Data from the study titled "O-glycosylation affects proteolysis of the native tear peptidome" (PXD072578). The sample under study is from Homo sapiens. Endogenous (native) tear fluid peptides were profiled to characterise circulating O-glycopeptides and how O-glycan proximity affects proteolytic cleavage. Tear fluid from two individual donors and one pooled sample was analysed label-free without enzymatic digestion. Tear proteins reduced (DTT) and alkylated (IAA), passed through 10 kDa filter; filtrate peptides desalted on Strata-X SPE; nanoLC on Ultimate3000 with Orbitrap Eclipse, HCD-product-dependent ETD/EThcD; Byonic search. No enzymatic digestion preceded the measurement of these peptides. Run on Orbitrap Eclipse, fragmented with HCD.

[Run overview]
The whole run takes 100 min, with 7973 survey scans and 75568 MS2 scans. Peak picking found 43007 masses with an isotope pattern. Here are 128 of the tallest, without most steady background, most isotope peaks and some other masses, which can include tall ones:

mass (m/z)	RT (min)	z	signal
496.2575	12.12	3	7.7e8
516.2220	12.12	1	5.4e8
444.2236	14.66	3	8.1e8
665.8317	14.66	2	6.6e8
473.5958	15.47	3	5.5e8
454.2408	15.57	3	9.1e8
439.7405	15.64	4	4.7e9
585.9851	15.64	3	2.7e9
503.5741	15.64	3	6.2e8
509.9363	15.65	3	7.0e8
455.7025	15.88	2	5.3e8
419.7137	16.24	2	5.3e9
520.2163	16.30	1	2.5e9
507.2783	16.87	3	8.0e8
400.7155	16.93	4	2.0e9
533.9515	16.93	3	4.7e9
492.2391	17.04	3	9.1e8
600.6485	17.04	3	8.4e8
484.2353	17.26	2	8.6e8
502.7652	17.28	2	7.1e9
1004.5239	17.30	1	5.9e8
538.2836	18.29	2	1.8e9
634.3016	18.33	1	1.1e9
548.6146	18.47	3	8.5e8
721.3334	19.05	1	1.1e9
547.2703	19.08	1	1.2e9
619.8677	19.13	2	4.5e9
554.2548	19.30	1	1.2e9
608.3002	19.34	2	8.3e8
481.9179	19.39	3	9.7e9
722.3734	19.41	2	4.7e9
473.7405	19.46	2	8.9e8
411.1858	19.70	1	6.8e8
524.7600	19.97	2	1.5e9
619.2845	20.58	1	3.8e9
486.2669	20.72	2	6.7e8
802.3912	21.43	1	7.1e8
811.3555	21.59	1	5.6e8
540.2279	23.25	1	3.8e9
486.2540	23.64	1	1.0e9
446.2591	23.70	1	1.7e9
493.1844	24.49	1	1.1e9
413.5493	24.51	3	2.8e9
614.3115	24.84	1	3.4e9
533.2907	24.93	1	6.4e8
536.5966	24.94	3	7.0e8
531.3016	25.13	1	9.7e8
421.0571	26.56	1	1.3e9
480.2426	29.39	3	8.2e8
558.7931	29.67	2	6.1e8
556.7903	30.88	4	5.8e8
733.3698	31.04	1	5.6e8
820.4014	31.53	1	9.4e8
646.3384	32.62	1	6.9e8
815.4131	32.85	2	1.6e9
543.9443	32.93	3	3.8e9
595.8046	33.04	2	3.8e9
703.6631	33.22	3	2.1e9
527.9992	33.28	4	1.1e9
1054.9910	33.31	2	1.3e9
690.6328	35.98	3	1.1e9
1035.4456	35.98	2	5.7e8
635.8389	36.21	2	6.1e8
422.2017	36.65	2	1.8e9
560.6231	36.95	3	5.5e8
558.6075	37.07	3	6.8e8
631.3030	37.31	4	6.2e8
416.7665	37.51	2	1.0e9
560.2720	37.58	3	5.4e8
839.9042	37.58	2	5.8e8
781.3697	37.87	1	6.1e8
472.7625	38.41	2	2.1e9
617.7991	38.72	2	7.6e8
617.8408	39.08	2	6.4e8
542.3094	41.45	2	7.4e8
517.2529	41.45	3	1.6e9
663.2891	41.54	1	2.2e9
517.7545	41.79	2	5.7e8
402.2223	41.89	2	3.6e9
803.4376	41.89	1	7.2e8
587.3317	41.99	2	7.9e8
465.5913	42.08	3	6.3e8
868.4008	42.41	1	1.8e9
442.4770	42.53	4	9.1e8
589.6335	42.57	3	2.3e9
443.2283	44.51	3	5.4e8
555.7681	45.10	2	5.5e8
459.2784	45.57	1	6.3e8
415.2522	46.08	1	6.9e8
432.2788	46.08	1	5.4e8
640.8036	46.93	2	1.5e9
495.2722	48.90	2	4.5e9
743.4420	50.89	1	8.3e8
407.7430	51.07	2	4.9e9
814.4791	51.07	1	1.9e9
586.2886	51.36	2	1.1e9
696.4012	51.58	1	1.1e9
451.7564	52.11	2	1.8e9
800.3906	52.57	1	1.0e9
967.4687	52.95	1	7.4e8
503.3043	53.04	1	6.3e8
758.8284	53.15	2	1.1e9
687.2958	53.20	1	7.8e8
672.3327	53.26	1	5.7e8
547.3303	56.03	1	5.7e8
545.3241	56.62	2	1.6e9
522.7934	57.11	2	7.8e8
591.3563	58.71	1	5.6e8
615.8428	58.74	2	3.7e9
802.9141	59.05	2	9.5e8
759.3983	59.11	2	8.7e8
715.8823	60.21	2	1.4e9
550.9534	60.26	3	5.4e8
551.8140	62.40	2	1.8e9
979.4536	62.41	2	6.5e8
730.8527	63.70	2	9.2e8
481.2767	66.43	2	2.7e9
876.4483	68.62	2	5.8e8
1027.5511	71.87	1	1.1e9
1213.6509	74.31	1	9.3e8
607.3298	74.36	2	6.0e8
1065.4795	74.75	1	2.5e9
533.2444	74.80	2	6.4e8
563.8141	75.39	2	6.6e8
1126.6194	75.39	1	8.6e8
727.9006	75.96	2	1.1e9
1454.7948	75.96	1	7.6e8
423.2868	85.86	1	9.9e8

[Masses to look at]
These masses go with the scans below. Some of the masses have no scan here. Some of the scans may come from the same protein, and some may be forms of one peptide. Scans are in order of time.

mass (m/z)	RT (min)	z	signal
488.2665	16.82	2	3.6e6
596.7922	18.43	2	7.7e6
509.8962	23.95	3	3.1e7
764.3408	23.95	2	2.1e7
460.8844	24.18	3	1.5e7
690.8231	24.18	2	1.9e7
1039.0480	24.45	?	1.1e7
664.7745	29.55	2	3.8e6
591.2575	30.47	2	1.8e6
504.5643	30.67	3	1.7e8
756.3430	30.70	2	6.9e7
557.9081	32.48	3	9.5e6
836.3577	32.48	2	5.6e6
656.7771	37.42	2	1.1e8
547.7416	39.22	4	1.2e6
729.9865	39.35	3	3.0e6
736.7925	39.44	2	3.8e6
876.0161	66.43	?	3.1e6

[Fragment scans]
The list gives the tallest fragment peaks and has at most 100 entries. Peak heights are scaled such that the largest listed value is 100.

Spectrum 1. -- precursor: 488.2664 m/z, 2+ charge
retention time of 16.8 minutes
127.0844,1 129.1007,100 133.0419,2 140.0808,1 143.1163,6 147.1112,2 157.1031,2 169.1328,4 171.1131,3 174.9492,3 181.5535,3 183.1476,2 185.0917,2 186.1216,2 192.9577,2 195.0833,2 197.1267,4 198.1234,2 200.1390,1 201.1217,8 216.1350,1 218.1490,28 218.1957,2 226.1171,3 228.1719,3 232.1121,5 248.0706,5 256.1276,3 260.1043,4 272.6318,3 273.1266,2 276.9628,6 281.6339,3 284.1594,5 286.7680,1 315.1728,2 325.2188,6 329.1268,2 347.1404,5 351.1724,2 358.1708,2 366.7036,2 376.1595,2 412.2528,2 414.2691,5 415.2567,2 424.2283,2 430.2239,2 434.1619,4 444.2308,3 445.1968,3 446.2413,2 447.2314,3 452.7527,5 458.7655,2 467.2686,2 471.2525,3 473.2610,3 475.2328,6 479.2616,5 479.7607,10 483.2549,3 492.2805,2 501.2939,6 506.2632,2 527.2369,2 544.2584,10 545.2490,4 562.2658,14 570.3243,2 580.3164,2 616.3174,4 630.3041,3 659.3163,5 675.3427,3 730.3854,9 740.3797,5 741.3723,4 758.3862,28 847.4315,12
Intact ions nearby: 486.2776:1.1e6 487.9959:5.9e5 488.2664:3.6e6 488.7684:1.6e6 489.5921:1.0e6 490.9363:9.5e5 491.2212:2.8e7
Hits:
- KSC[Carbamidomethyl]VSPVKA, probability 99%
Source protein: Antileukoproteinase (SLPI, P03973)
Peak assignments: b7 758.3862 | y2 218.1490 | b5 562.2658 | y8 847.4315 | precursor-NH3²⁺ 479.7607 | b5-H2O 544.2584 | a7 730.3854 | y2-NH3 201.1217 | y5 501.2939 | b4 475.2328 | y4 414.2691 | b7-H2O 740.3797 | precursor-H2O²⁺ 479.2616 | b6 659.3163 | internal SC[Carbamidomethyl]V 347.1404 | internal VSP 284.1594 | b5-NH3 545.2490 | b7-NH3 741.3723 | b5²⁺ 281.6339 | b5-H2O²⁺ 272.6318 | b2-H2O 198.1234 | b3 376.1595 | b5-NH3²⁺ 273.1266 | internal SPVK 412.2528 | y8²⁺ 424.2283 | Imm-C(cam) 133.0419 | internal SC[Carbamidomethyl]V-H2O 329.1268 | b2 216.1350 | y2-H2O 200.1390

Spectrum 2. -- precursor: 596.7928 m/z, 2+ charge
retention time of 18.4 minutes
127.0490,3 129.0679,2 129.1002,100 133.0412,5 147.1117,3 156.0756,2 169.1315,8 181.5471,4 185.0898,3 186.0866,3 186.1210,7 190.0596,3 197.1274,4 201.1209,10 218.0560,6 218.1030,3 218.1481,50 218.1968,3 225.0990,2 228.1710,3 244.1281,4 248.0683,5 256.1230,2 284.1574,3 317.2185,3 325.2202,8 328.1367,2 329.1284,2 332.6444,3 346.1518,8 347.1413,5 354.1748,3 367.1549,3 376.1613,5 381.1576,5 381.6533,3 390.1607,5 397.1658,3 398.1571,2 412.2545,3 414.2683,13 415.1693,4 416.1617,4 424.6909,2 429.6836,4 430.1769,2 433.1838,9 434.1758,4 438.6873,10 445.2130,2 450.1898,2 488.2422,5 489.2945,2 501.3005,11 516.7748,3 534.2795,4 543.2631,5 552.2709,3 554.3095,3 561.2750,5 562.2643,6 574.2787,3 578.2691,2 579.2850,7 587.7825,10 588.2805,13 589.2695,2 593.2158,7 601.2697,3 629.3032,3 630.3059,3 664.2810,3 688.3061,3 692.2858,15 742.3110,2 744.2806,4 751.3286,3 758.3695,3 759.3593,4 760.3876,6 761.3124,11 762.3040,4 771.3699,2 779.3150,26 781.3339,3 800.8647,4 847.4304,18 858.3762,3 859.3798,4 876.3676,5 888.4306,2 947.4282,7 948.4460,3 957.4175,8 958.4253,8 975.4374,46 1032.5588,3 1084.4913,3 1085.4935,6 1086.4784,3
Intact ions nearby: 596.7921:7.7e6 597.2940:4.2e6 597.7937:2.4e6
Compared with scan 1, the neutral mass is about 217.05 Da heavier. The peaks in common include scan 1's y2, y4, y5 and y8. Moved by the same mass, divided by the ion's charge: scan 1's b2 to 433.1838 (b4 here), b3 to 593.2158 (b5 here), b4 to 692.2858 (b6 here), b5 to 779.3150 (b7 here), b5²⁺ to 390.1607 (b7²⁺ here).
Hits:
- C[Carbamidomethyl]GKSC[Carbamidomethyl]VSPVKA, probability 99%
Source protein: Antileukoproteinase (SLPI, P03973)
Peak assignments: y2 218.1481 | b9 975.4374 | b7 779.3150 | y8 847.4304 | b6 692.2858 | y4 414.2683 | precursor-NH3²⁺ 588.2805 | b7-H2O 761.3124 | y5 501.3005 | precursor-H2O²⁺ 587.7825 | y2-NH3 201.1209 | b8²⁺ 438.6873 | b4 433.1838 | b3 346.1518 | internal PVK 325.2202 | internal PV-CO 169.1315 | b9-NH3 958.4253 | b9-H2O 957.4175 | b5 593.2158 | internal GK 186.1210 | b2 218.0560 | y7 760.3876 | b7-H2O²⁺ 381.1576 | a1 133.0412 | b7²⁺ 390.1607 | b10-H2O²⁺ 543.2631 | b8 876.3676 | internal SC[Carbamidomethyl] 248.0683 | internal KSC[Carbamidomethyl] 376.1613 | b8-H2O²⁺ 429.6836 | internal PV 197.1274 | b4-NH3 416.1617 | b4-H2O 415.1693 | b10²⁺ 552.2709 | internal VK 228.1710 | y10 1032.5588 | y10²⁺ 516.7748 | b7-NH3²⁺ 381.6533 | internal VSP 284.1574 | internal SPVK 412.2545 | y3 317.2185 | internal SP 185.0898 | b3-NH3 329.1284 | b8-NH3²⁺ 430.1769

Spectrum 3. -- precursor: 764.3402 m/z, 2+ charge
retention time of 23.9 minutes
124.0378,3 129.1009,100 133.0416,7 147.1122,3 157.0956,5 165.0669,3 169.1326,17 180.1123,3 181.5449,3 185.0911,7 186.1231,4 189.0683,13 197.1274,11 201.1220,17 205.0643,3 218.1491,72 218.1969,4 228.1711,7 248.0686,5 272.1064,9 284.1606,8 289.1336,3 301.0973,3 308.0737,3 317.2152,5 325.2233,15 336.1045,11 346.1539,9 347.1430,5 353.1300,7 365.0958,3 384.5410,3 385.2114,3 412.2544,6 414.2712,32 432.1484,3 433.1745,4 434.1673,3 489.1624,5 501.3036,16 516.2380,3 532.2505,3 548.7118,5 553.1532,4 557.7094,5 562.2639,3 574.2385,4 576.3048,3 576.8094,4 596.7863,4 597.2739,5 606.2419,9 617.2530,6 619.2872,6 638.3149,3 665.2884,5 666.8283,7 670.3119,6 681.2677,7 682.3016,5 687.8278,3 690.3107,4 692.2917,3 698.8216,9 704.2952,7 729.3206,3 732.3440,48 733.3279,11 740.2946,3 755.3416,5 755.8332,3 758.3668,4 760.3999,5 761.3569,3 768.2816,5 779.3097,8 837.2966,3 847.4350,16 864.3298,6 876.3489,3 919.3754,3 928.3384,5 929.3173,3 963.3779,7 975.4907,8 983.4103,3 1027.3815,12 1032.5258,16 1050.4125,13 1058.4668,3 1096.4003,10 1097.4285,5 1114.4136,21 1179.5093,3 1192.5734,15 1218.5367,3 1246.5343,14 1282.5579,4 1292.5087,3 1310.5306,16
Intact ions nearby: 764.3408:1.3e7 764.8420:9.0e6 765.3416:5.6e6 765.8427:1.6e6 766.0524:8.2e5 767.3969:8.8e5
Compared with scan 2, this peptide measures about 335.09 Da heavier. The peaks in common include scan 2's y2, y3, y4, y5, y7 and y8. Shifted by that mass, divided by the ion's charge: scan 2's b2 to 553.1532 (b5 here), b4 to 768.2816 (b7 here), b6 to 1027.3815 (b9 here), b7 to 1114.4136 (b10 here), b7²⁺ to 557.7094 (b10²⁺ here).
Hits:
- MGM[Oxidation]C[Carbamidomethyl]GKSC[Carbamidomethyl]VSPVKA, probability 99%
Source protein: Antileukoproteinase (SLPI, P03973)
Peak assignments: y2 218.1491 | precursor-CH4SO²⁺ 732.3440 | y4 414.2712 | b10 1114.4136 | y2-NH3 201.1220 | y8 847.4350 | y5 501.3036 | b12 1310.5306 | y11 1192.5734 | internal PVK 325.2233 | b12-CH4SO 1246.5343 | b2 189.0683 | b10-CH4SO 1050.4125 | b9 1027.3815 | b3 336.1045 | b10-H2O 1096.4003 | b11²⁺ 606.2419 | b3-CH4SO 272.1064 | y13²⁺ 698.8216 | internal C[Carbamidomethyl]GK 346.1539 | internal VSP 284.1606 | b9-CH4SO 963.3779 | Imm-C(cam) 133.0416 | y12²⁺ 670.3119 | b6-CH4SO 617.2530 | internal SPVK 412.2544 | b7 768.2816 | y7 760.3999 | y3 317.2152 | b10-H2O²⁺ 548.7118 | precursor-H2O²⁺ 755.3416 | b10²⁺ 557.7094 | b5 553.1532 | y13-NH3²⁺ 690.3107 | y11²⁺ 596.7863 | precursor-NH3²⁺ 755.8332 | internal SC[Carbamidomethyl]VS 434.1673 | internal GM[Oxidation]C[Carbamidomethyl] 365.0958 | y12-CH4SO²⁺ 638.3149 | b12-H2O 1292.5087

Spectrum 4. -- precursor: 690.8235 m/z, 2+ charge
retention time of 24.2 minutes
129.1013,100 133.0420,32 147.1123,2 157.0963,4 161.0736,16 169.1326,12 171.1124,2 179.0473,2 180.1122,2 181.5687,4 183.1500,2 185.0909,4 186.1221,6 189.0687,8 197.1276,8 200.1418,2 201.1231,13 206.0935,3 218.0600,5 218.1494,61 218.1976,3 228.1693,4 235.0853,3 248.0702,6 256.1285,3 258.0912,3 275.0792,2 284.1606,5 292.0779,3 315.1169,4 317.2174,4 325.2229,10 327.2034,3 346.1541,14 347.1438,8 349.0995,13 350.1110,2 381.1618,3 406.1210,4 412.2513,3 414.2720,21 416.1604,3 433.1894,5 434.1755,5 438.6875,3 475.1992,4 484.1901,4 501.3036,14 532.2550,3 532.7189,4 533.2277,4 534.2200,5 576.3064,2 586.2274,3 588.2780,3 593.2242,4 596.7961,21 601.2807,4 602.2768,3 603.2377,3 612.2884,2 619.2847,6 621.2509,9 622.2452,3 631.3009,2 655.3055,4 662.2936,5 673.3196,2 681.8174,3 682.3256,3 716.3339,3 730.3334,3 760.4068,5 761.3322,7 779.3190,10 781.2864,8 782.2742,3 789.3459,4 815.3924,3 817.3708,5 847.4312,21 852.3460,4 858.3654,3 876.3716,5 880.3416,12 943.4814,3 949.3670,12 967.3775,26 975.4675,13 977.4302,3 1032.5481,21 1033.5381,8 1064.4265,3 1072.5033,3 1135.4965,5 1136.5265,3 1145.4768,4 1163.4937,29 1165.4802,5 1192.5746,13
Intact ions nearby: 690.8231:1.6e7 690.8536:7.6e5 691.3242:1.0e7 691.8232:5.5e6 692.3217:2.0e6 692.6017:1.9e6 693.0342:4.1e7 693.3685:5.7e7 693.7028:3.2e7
Against scan 2, this peptide measures about 188.06 Da heavier. Shared peaks include scan 2's y2, y3, y4, y5, y8 and y10. Moved by the same mass: that scan's b2 to 406.1210 (b4 here), b3 to 534.2200 (b5 here), b4 to 621.2509 (b6 here), b5 to 781.2864 (b7 here), b6 to 880.3416 (b8 here).
Hits:
- GMC[Carbamidomethyl]GKSC[Carbamidomethyl]VSPVKA, probability 99%
Source protein: Antileukoproteinase (SLPI, P03973)
Peak assignments: y2 218.1494 | Imm-C(cam) 133.0420 | b11 1163.4937 | b9 967.3775 | y4 414.2720 | y10 1032.5481 | y8 847.4312 | y11²⁺ 596.7961 | a2 161.0736 | internal C[Carbamidomethyl]GK 346.1541 | y5 501.3036 | y2-NH3 201.1231 | y11 1192.5746 | b3 349.0995 | b9-H2O 949.3670 | b8 880.3416 | internal PV-CO 169.1326 | internal PVK 325.2229 | b6 621.2509 | b7 781.2864 | b2 189.0687 | internal PV 197.1276 | internal SC[Carbamidomethyl] 248.0702 | internal GK 186.1221 | internal C[Carbamidomethyl]G 218.0600 | internal VSP 284.1606 | a11 1135.4965 | b5 534.2200 | y7 760.4068 | b4 406.1210 | a8 852.3460 | internal VK 228.1693 | b9²⁺ 484.1901 | internal SP 185.0909 | internal SP-CO 157.0963 | y3 317.2174 | b11-H2O 1145.4768 | b10²⁺ 532.7189 | b6-H2O 603.2377 | precursor-NH3²⁺ 682.3256 | precursor-H2O²⁺ 681.8174 | b10 1064.4265 | internal SPVK 412.2513 | internal MC[Carbamidomethyl] 292.0779 | y11-NH3²⁺ 588.2780

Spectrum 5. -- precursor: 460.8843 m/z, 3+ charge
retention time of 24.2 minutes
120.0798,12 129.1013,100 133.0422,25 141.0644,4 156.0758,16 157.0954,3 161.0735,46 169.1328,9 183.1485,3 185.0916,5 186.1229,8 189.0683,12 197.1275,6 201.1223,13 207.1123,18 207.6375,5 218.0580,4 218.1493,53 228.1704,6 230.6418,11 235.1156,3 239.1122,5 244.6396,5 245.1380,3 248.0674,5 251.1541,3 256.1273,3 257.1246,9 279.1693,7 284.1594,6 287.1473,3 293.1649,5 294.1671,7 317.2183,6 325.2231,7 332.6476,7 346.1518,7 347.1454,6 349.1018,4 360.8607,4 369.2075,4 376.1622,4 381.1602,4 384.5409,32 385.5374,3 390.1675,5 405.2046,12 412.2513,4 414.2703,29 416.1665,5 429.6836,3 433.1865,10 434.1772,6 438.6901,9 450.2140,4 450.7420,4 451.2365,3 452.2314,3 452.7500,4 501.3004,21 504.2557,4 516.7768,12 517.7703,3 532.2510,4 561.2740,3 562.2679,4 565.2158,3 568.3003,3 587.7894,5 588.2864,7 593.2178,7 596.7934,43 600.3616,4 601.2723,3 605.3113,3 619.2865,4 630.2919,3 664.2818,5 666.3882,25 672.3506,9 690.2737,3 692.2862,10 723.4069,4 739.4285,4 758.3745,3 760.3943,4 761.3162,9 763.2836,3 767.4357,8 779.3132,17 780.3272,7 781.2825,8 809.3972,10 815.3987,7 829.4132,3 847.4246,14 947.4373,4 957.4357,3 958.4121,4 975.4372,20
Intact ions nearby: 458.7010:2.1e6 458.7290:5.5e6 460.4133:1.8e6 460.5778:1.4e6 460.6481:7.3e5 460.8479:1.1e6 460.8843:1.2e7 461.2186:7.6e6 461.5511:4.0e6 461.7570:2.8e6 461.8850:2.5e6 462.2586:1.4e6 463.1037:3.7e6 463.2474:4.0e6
The same neutral mass as scan 4, at another charge and at about the same time. Recurring here: scan 4's b7, y2, y3, y4, y5, y7, y8 and y11²⁺.
Hits:
- GMC[Carbamidomethyl]GKSC[Carbamidomethyl]VSPVKA, probability 99%
Source protein: Antileukoproteinase (SLPI, P03973)
Peak assignments: y2 218.1493 | a2 161.0735 | y11²⁺ 596.7934 | y4 414.2703 | Imm-C(cam) 133.0422 | y5 501.3004 | y8 847.4246 | y2-NH3 201.1223 | y10²⁺ 516.7768 | b2 189.0683 | internal C[Carbamidomethyl]GKS 433.1865 | b7 781.2825 | internal PVK 325.2231 | y11-NH3²⁺ 588.2864 | internal C[Carbamidomethyl]GK 346.1518 | internal VSP 284.1594 | y3 317.2183 | y4²⁺ 207.6375 | y11-H2O²⁺ 587.7894 | y7 760.3943 | y6 600.3616 | internal SPVK 412.2513 | b3 349.1018 | internal KSC[Carbamidomethyl] 376.1622 | y5²⁺ 251.1541 | y8-H2O 829.4132

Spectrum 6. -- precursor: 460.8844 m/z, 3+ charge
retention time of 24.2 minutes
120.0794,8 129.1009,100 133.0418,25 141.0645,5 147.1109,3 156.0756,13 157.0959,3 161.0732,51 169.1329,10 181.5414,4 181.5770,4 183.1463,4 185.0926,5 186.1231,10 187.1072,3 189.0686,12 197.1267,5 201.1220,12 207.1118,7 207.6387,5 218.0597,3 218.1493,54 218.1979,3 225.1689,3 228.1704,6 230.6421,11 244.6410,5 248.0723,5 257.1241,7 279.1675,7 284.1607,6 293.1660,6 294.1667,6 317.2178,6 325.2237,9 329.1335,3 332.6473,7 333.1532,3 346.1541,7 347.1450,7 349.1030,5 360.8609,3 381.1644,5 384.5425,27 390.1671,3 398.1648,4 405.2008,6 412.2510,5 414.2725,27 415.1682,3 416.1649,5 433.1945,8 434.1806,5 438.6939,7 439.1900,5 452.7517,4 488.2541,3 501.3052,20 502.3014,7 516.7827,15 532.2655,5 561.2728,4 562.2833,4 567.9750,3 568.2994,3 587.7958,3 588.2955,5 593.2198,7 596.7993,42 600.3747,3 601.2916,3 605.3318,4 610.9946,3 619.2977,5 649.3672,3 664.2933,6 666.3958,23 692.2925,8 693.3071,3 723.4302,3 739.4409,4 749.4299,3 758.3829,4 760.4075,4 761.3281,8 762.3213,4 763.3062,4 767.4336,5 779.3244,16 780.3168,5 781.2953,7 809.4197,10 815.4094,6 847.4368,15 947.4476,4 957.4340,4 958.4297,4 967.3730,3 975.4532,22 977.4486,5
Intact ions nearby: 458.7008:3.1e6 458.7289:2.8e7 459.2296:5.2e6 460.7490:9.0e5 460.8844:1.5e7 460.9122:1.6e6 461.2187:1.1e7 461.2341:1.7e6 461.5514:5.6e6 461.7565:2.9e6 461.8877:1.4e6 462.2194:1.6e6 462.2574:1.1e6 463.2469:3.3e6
Same precursor as scan 5 and at about the same time. The peaks in common include scan 5's y4, y4²⁺, y5, y6, y7, y8, y10²⁺ and y11²⁺.
Hits:
- GMC[Carbamidomethyl]GKSC[Carbamidomethyl]VSPVKA, probability 99%
Source protein: Antileukoproteinase (SLPI, P03973)
Peak assignments: y2 218.1493 | a2 161.0732 | y11²⁺ 596.7993 | y4 414.2725 | Imm-C(cam) 133.0418 | y5 501.3052 | y8 847.4368 | y10²⁺ 516.7827 | b2 189.0686 | y2-NH3 201.1220 | internal PVK 325.2237 | internal C[Carbamidomethyl]GK 346.1541 | internal VSP 284.1607 | y3 317.2178 | y4²⁺ 207.6387 | b3 349.1030 | y7 760.4075 | b9 967.3730 | y6 600.3747 | y11-H2O²⁺ 587.7958

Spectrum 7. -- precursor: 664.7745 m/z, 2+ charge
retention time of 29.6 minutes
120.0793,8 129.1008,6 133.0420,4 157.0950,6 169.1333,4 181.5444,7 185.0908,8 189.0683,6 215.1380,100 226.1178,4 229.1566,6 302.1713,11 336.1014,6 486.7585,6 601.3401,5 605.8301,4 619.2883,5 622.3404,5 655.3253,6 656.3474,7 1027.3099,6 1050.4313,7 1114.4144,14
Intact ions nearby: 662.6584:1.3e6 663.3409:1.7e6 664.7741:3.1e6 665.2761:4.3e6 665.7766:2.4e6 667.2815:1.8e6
Against scan 3, the neutral mass is about 199.13 Da lighter. Recurring here: scan 3's b2, b3 and b10. Shifted by that mass: that scan's y4 to 215.1380 (y2 here), y5 to 302.1713 (y3 here).
Hits:
- MGM[Oxidation]C[Carbamidomethyl]GKSC[Carbamidomethyl]VSPV, probability 70%
- M[Oxidation]GMC[Carbamidomethyl]GKSC[Carbamidomethyl]VSPV, probability 20%
The site of the modification is ambiguous.
Source protein: Antileukoproteinase (SLPI, P03973)
Peak assignments (first sequence): y2 215.1380 | b10 1114.4144 | y3 302.1713 | internal SP 185.0908 | b3 336.1014 | b2 189.0683 | internal SP-CO 157.0950 | Imm-C(cam) 133.0420

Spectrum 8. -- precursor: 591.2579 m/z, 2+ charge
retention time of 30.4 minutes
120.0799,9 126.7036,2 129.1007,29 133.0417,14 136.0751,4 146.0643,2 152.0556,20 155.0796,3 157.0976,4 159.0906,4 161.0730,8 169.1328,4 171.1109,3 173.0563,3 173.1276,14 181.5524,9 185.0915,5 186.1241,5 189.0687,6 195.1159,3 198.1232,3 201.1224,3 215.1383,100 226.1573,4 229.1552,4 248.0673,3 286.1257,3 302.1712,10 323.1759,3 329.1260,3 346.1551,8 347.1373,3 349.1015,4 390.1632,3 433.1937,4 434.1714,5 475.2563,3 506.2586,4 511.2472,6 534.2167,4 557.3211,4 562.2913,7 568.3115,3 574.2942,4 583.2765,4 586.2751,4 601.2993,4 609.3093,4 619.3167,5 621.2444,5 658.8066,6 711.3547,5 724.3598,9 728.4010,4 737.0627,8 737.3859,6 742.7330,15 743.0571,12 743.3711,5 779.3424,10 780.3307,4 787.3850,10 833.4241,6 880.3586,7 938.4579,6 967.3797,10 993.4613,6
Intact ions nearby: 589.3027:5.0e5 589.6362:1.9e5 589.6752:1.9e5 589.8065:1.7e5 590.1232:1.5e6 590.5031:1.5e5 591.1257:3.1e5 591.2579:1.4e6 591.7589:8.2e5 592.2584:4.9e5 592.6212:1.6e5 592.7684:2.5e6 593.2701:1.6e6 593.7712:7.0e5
Against scan 5, this peptide measures about 199.13 Da lighter. The peaks in common include that scan's b2 and b3. Moved by the same mass: scan 5's y4 to 215.1383 (y2 here), y5 to 302.1712 (y3 here).
Hits:
- GMC[Carbamidomethyl]GKSC[Carbamidomethyl]VSPV, probability 99%
Source protein: Antileukoproteinase (SLPI, P03973)
Peak assignments: y2 215.1383 | Imm-C(cam) 133.0417 | b9 967.3797 | y3 302.1712 | internal C[Carbamidomethyl]GK 346.1551 | a2 161.0730 | b8 880.3586 | y8 833.4241 | b2 189.0687 | y9 993.4613 | b6 621.2444 | internal SC[Carbamidomethyl]VS 434.1714 | b5 534.2167 | b3 349.1015 | internal SC[Carbamidomethyl]V-H2O 329.1260 | internal SC[Carbamidomethyl]V 347.1373

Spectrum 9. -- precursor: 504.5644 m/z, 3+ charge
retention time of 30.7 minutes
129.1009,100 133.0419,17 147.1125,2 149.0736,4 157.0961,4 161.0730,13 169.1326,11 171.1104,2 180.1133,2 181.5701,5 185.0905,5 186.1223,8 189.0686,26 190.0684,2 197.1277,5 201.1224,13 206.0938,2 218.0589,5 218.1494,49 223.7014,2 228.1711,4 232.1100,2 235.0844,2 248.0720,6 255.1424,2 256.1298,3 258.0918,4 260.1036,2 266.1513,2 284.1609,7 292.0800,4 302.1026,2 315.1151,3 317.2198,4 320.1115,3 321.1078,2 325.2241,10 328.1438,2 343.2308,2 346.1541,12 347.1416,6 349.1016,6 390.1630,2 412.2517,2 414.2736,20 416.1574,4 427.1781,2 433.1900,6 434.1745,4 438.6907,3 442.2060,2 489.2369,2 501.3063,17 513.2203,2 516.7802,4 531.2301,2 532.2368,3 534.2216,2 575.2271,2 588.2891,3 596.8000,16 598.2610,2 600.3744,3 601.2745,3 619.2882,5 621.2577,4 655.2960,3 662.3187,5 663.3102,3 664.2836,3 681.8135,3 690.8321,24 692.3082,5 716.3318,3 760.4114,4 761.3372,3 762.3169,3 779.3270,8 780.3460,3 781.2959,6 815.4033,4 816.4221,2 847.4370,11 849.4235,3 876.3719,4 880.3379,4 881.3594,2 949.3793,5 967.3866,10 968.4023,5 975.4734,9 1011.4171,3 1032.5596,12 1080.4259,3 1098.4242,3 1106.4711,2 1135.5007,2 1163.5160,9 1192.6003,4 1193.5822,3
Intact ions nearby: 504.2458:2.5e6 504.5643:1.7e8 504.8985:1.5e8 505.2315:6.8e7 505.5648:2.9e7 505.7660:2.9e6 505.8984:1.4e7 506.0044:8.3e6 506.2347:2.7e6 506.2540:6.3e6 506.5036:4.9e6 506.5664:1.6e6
Compared with scan 3, this peptide measures about 15.99 Da lighter. Shared peaks include scan 3's b2, y2, y3, y4, y5, y7, y8 and y11²⁺. Moved by the same mass, divided by the ion's charge: that scan's b3 to 320.1115, b10 to 1098.4242, y12²⁺ to 662.3187, y13²⁺ to 690.8321.
Hits:
- MGMC[Carbamidomethyl]GKSC[Carbamidomethyl]VSPVKA, probability 99%
Source protein: Antileukoproteinase (SLPI, P03973)
Peak assignments: y2 218.1494 | b2 189.0686 | y13²⁺ 690.8321 | y4 414.2736 | y5 501.3063 | y11²⁺ 596.8000 | y2-NH3 201.1224 | a2 161.0730 | y10 1032.5596 | internal C[Carbamidomethyl]GK 346.1541 | y8 847.4370 | internal PVK 325.2241 | internal VSP 284.1609 | internal GMC[Carbamidomethyl] 349.1016 | internal C[Carbamidomethyl]GKS 433.1900 | internal SC[Carbamidomethyl]V 347.1416 | y12²⁺ 662.3187 | internal SC[Carbamidomethyl]VS 434.1745 | y7 760.4114 | y11 1192.6003 | y3 317.2198 | y10²⁺ 516.7802 | b3 320.1115 | y11-NH3²⁺ 588.2891 | y6 600.3744 | b10-H2O 1080.4259 | y13-H2O²⁺ 681.8135 | b10 1098.4242 | internal VSP-H2O 266.1513 | b3-H2O 302.1026

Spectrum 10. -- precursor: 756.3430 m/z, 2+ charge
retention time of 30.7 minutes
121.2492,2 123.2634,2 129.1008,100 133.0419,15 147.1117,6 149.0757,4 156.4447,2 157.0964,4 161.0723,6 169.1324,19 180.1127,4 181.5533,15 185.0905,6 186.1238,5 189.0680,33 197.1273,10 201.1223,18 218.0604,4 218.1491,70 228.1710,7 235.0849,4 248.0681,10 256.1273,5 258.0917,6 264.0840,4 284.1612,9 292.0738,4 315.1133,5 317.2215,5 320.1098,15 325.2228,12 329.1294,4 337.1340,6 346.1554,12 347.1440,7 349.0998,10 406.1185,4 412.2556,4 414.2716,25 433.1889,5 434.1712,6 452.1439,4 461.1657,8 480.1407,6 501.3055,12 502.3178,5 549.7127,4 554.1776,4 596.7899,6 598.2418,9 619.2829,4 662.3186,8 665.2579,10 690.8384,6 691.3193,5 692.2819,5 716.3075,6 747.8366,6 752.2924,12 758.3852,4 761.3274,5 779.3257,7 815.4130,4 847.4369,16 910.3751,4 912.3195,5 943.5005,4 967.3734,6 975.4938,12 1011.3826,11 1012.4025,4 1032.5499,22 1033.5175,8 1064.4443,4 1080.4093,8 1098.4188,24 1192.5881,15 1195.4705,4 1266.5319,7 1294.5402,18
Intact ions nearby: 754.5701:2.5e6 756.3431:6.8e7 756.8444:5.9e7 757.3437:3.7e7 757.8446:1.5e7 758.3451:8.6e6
The same neutral mass as scan 9, in a different charge state and at about the same time. Shared peaks include that scan's y3, y4, y5, y8, y10, y11, y11²⁺ and y12²⁺.
Hits:
- MGMC[Carbamidomethyl]GKSC[Carbamidomethyl]VSPVKA, probability 99%
Source protein: Antileukoproteinase (SLPI, P03973)
Peak assignments: y2 218.1491 | b2 189.0680 | y4 414.2716 | b10 1098.4188 | y10 1032.5499 | internal PV-CO 169.1324 | b12 1294.5402 | y2-NH3 201.1223 | y8 847.4369 | Imm-C(cam) 133.0419 | y11 1192.5881 | b3 320.1098 | y5 501.3055 | internal C[Carbamidomethyl]GK 346.1554 | internal PVK 325.2228 | b7 752.2924 | b9 1011.3826 | internal GMC[Carbamidomethyl] 349.0998 | b6 665.2579 | internal SC[Carbamidomethyl] 248.0681 | internal PV 197.1273 | b11²⁺ 598.2418 | internal VSP 284.1612 | y12²⁺ 662.3186 | b10-H2O 1080.4093 | internal VK 228.1710 | a2 161.0723 | b4 480.1407 | internal SP 185.0905 | precursor-NH3²⁺ 747.8366 | internal SC[Carbamidomethyl]VS 434.1712 | y11²⁺ 596.7899 | b8 912.3195 | internal GK 186.1238 | y3 317.2215 | internal C[Carbamidomethyl]GKS 433.1889 | a4 452.1439 | internal C[Carbamidomethyl]G 218.0604 | internal GMC[Carbamidomethyl]G 406.1185 | b11 1195.4705 | internal SP-CO 157.0964 | internal SPVK 412.2556 | b10²⁺ 549.7127

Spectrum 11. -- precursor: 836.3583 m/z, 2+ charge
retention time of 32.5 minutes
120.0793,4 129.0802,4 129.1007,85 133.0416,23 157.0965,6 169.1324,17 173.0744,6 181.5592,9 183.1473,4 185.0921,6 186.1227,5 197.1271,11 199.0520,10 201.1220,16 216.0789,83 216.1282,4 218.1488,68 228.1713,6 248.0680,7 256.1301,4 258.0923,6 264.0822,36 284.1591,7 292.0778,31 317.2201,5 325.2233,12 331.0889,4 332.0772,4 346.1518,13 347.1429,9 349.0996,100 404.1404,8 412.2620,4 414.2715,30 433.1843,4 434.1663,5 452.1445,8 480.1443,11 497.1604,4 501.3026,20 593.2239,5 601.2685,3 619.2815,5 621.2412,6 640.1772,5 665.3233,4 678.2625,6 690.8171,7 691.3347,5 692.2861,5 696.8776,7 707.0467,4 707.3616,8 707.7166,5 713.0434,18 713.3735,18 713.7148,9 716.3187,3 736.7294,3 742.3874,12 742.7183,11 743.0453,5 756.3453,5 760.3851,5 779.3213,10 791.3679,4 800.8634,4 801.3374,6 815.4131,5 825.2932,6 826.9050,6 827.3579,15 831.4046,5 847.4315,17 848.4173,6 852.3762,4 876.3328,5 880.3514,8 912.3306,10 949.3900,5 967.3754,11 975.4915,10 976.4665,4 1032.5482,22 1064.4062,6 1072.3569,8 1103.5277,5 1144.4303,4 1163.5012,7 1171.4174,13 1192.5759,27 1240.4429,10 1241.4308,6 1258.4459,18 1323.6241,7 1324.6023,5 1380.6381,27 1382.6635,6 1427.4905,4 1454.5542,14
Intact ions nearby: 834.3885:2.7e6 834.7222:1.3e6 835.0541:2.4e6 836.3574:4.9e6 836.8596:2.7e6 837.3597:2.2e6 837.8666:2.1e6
Against scan 10, this peptide measures about 160.03 Da heavier. The peaks in common include that scan's y2, y3, y4, y5, y8, y10 and y11. Moved by the same mass: scan 10's b2 to 349.0996 (b3 here), b3 to 480.1443 (b4 here), b4 to 640.1772 (b5 here), b6 to 825.2932 (b7 here), b7 to 912.3306 (b8 here).
Hits:
- C[Carbamidomethyl]MGMC[Carbamidomethyl]GKSC[Carbamidomethyl]VSPVKA, probability 99%
Source protein: Antileukoproteinase (SLPI, P03973)
Peak assignments: b3 349.0996 | y2 218.1488 | a2 264.0822 | b2 292.0778 | y4 414.2715 | y11 1192.5759 | y13 1380.6381 | a1 133.0416 | y10 1032.5482 | y5 501.3026 | b11 1258.4459 | y8 847.4315 | internal PV-CO 169.1324 | y2-NH3 201.1220 | precursor-H2O²⁺ 827.3579 | b13 1454.5542 | internal C[Carbamidomethyl]GK 346.1518 | b10 1171.4174 | y7-H2O 742.3874 | internal PVK 325.2233 | b4 480.1443 | internal PV 197.1271 | b8 912.3306 | b11-H2O 1240.4429 | b7-H2O²⁺ 404.1404 | a4 452.1445 | b9 1072.3569 | y12 1323.6241 | y13²⁺ 690.8171 | internal SC[Carbamidomethyl] 248.0680 | internal VSP 284.1591 | b11-NH3 1241.4308 | b12²⁺ 678.2625 | internal SP-CO 157.0965 | b7 825.2932 | internal VK 228.1713 | internal SP 185.0921 | internal GK 186.1227 | y14²⁺ 756.3453 | b5 640.1772 | y3 317.2201 | internal C[Carbamidomethyl]GKS 433.1843 | b3-H2O 331.0889

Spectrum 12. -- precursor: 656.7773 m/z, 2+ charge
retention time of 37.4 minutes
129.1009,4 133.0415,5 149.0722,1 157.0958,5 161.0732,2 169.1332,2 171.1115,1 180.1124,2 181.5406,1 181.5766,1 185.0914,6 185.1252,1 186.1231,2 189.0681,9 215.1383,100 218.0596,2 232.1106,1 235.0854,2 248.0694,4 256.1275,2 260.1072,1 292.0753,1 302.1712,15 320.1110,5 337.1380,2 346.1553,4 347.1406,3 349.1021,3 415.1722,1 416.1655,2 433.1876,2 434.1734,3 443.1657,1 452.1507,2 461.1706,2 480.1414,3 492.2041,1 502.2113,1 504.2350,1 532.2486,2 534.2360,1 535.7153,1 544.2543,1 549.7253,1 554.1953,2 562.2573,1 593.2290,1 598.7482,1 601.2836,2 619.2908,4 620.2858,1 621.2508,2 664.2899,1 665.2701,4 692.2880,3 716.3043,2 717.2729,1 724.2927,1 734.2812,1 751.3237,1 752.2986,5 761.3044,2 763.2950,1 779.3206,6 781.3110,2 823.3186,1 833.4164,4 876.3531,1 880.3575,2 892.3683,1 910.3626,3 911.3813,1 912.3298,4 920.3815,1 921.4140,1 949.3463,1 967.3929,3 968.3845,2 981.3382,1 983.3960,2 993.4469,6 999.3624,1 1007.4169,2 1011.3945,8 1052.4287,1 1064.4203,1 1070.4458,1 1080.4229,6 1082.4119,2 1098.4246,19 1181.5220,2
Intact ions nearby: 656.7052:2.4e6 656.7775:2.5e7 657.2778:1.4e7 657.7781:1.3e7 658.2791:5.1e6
Relative to scan 8, this peptide measures about 131.04 Da heavier. Recurring here: that scan's y2, y3, y8 and y9. Moved by the same mass: scan 8's b2 to 320.1110 (b3 here), b3 to 480.1414 (b4 here), b5 to 665.2701 (b6 here), b6 to 752.2986 (b7 here), b8 to 1011.3945 (b9 here).
Hits:
- MGMC[Carbamidomethyl]GKSC[Carbamidomethyl]VSPV, probability 99%
Source protein: Antileukoproteinase (SLPI, P03973)
Peak assignments: y2 215.1383 | b10 1098.4246 | y3 302.1712 | b2 189.0681 | b9 1011.3945 | internal SP 185.0914 | b10-H2O 1080.4229 | y9 993.4469 | b7 752.2986 | b3 320.1110 | y8 833.4164 | b6 665.2701 | internal C[Carbamidomethyl]GK 346.1553 | internal SC[Carbamidomethyl] 248.0694 | b8 912.3298 | internal SC[Carbamidomethyl]V 347.1406 | b4 480.1414 | internal GMC[Carbamidomethyl] 349.1021 | internal SC[Carbamidomethyl]VS 434.1734 | internal C[Carbamidomethyl]GKS 433.1876 | a2 161.0732 | a4 452.1507 | y11 1181.5220 | a9 983.3960 | internal C[Carbamidomethyl]G 218.0596 | internal GK 186.1231 | b7-H2O 734.2812 | internal C[Carbamidomethyl]V 260.1072 | a7 724.2927 | internal C[Carbamidomethyl]V-CO 232.1106

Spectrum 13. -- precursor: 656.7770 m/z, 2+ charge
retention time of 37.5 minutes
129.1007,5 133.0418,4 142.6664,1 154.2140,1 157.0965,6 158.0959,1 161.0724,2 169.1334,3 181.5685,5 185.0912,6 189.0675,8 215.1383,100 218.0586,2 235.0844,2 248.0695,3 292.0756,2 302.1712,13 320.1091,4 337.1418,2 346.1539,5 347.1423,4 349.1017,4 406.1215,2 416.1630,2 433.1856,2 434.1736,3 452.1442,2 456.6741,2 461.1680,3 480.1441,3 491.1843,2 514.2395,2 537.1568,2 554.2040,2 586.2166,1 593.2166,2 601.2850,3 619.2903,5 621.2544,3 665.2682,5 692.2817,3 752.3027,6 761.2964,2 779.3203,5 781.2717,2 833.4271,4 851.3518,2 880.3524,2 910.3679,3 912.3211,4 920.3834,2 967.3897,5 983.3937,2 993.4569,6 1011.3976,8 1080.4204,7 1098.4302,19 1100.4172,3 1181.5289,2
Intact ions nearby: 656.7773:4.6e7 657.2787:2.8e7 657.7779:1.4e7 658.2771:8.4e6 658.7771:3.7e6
Same precursor as scan 12 and at about the same time. Recurring here: scan 12's b8, b9, b10, y2, y3, y8, y9 and y11.
Hits:
- MGMC[Carbamidomethyl]GKSC[Carbamidomethyl]VSPV, probability 99%
Source protein: Antileukoproteinase (SLPI, P03973)
Peak assignments: y2 215.1383 | b10 1098.4302 | y3 302.1712 | b9 1011.3976 | b2 189.0675 | b10-H2O 1080.4204 | y9 993.4569 | b7 752.3027 | b6 665.2682 | internal GMC[Carbamidomethyl] 349.1017 | y8 833.4271 | internal SC[Carbamidomethyl]V 347.1423 | b8 912.3211 | b3 320.1091 | internal SC[Carbamidomethyl] 248.0695 | internal SC[Carbamidomethyl]VS 434.1736 | b4 480.1441 | a2 161.0724 | b8²⁺ 456.6741 | y11 1181.5289 | internal GMC[Carbamidomethyl]G 406.1215 | b5 537.1568

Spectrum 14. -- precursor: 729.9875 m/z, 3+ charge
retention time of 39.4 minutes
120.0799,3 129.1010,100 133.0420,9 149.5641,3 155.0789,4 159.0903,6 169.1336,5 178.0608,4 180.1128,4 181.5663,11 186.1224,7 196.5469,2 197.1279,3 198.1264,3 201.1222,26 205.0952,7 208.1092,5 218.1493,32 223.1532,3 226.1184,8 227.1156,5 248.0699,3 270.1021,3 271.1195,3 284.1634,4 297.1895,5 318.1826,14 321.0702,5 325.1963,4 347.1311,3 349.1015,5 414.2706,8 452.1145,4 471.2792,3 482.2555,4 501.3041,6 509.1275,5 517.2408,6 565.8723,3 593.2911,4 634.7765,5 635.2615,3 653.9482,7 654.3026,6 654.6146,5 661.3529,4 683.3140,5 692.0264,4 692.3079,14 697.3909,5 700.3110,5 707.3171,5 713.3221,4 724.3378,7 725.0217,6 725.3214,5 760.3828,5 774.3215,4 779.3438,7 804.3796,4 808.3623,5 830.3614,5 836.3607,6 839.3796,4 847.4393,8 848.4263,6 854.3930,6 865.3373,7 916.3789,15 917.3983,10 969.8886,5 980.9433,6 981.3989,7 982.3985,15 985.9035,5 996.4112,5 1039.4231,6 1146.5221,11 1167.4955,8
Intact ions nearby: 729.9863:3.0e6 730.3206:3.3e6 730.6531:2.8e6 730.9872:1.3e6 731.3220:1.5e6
Against scan 11, this peptide measures about 516.24 Da heavier. The peaks in common include that scan's y2, y4, y5 and y8. Shifted by that mass: that scan's b3 to 865.3373 (b7 here).
Hits:
- DLKC[Carbamidomethyl]C[Carbamidomethyl]MGMC[Carbamidomethyl]GKSC[Carbamidomethyl]VSPVKA, probability 90%
Source protein: Antileukoproteinase (SLPI, P03973)
Peak assignments: y2 218.1493 | a2 201.1222 | y16²⁺ 916.3789 | Imm-C(cam) 133.0420 | y4 414.2706 | y8 847.4393 | y17³⁺ 653.9482 | b7 865.3373 | y5 501.3041 | b4 517.2408 | y15²⁺ 836.3607 | internal C[Carbamidomethyl]C[Carbamidomethyl]MG 509.1275 | b17²⁺ 985.9035 | internal C[Carbamidomethyl]MG 349.1015

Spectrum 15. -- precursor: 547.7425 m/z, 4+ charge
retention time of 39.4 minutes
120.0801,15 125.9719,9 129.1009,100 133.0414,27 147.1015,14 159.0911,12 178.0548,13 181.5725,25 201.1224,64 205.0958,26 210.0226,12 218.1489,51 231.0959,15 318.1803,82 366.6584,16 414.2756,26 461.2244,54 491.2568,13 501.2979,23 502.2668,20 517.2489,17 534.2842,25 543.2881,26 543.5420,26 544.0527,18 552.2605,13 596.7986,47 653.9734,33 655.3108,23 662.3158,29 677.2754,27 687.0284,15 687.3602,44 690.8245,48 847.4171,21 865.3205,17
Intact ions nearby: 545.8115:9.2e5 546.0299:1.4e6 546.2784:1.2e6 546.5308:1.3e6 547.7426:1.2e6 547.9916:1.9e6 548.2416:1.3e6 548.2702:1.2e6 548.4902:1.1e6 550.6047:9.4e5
Same neutral mass as scan 14, in a different charge state and at about the same time. The peaks in common include that scan's b4, b7, y2, y4 and y5.
Hits:
- DLKC[Carbamidomethyl]C[Carbamidomethyl]MGMC[Carbamidomethyl]GKSC[Carbamidomethyl]VSPVKA, probability 90%
Source protein: Antileukoproteinase (SLPI, P03973)
Peak assignments: a2 201.1224 | y2 218.1489 | y13²⁺ 690.8245 | y11²⁺ 596.7986 | y12²⁺ 662.3158 | b5 677.2754 | y4 414.2756 | y5 501.2979 | b7 865.3205 | b4 517.2489

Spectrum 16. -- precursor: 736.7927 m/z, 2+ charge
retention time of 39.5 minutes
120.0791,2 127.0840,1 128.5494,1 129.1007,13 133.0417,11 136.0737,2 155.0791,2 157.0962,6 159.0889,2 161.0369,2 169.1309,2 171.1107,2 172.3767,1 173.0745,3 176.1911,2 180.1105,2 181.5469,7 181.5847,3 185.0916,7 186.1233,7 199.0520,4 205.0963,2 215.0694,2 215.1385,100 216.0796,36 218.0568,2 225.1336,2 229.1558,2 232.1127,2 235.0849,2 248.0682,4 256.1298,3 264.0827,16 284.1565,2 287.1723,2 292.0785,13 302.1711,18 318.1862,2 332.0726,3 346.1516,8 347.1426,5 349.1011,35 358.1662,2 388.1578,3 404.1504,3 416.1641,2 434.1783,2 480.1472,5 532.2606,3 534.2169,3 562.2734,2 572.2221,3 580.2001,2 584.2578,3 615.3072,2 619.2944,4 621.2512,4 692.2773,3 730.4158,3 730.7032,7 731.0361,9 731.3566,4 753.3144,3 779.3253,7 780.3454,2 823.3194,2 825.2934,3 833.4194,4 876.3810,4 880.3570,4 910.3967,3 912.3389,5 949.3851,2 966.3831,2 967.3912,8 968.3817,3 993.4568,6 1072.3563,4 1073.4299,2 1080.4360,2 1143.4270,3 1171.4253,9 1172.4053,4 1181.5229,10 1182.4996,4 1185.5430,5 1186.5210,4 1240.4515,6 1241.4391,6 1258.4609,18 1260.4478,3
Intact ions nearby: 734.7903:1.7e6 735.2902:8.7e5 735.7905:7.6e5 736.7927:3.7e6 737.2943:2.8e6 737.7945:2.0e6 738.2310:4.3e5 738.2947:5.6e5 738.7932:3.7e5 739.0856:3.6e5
Compared with scan 12, this peptide measures about 160.03 Da heavier. Recurring here: scan 12's y2, y3, y8, y9 and y11. Moved by the same mass: scan 12's b2 to 349.1011 (b3 here), b3 to 480.1472 (b4 here), b6 to 825.2934 (b7 here), b7 to 912.3389 (b8 here), b8 to 1072.3563 (b9 here).
Hits:
- C[Carbamidomethyl]MGMC[Carbamidomethyl]GKSC[Carbamidomethyl]VSPV, probability 99%
Source protein: Antileukoproteinase (SLPI, P03973)
Peak assignments: y2 215.1385 | b3 349.1011 | y3 302.1711 | b11 1258.4609 | a2 264.0827 | b2 292.0785 | a1 133.0417 | y11 1181.5229 | b10 1171.4253 | internal SP 185.0916 | internal GK 186.1233 | b11-H2O 1240.4515 | y9 993.4568 | internal SP-CO 157.0962 | b11-NH3 1241.4391 | b4 480.1472 | b8 912.3389 | internal SC[Carbamidomethyl]V 347.1426 | y8 833.4194 | b9 1072.3563 | a10 1143.4270 | b7 825.2934 | b7-H2O²⁺ 404.1504 | y3-H2O 284.1565

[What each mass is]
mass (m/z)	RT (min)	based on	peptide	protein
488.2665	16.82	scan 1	KSC[Carbamidomethyl]VSPVKA	SLPI
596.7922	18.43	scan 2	C[Carbamidomethyl]GKSC[Carbamidomethyl]VSPVKA	SLPI
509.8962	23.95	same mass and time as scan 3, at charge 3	MGM[Oxidation]C[Carbamidomethyl]GKSC[Carbamidomethyl]VSPVKA	SLPI
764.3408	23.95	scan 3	MGM[Oxidation]C[Carbamidomethyl]GKSC[Carbamidomethyl]VSPVKA	SLPI
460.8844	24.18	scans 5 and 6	GMC[Carbamidomethyl]GKSC[Carbamidomethyl]VSPVKA	SLPI
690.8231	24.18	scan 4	GMC[Carbamidomethyl]GKSC[Carbamidomethyl]VSPVKA	SLPI
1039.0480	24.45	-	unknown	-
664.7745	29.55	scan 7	MGM[Oxidation]C[Carbamidomethyl]GKSC[Carbamidomethyl]VSPV (site uncertain)	SLPI
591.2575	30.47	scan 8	GMC[Carbamidomethyl]GKSC[Carbamidomethyl]VSPV	SLPI
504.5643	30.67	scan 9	MGMC[Carbamidomethyl]GKSC[Carbamidomethyl]VSPVKA	SLPI
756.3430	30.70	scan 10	MGMC[Carbamidomethyl]GKSC[Carbamidomethyl]VSPVKA	SLPI
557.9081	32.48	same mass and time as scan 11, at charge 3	C[Carbamidomethyl]MGMC[Carbamidomethyl]GKSC[Carbamidomethyl]VSPVKA	SLPI
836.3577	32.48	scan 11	C[Carbamidomethyl]MGMC[Carbamidomethyl]GKSC[Carbamidomethyl]VSPVKA	SLPI
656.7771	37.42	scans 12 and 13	MGMC[Carbamidomethyl]GKSC[Carbamidomethyl]VSPV	SLPI
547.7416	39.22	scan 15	DLKC[Carbamidomethyl]C[Carbamidomethyl]MGMC[Carbamidomethyl]GKSC[Carbamidomethyl]VSPVKA	SLPI
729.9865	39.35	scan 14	DLKC[Carbamidomethyl]C[Carbamidomethyl]MGMC[Carbamidomethyl]GKSC[Carbamidomethyl]VSPVKA	SLPI
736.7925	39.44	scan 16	C[Carbamidomethyl]MGMC[Carbamidomethyl]GKSC[Carbamidomethyl]VSPV	SLPI
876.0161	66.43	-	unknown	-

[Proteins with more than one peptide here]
- Scans 1, 2, 3, 4, 5, 6, 7, 8, 9, 10, 11, 12, 13, 14, 15 and 16: 9 peptides of Antileukoproteinase (SLPI, P03973). These scans cover residues 114-132 of its 132 residues.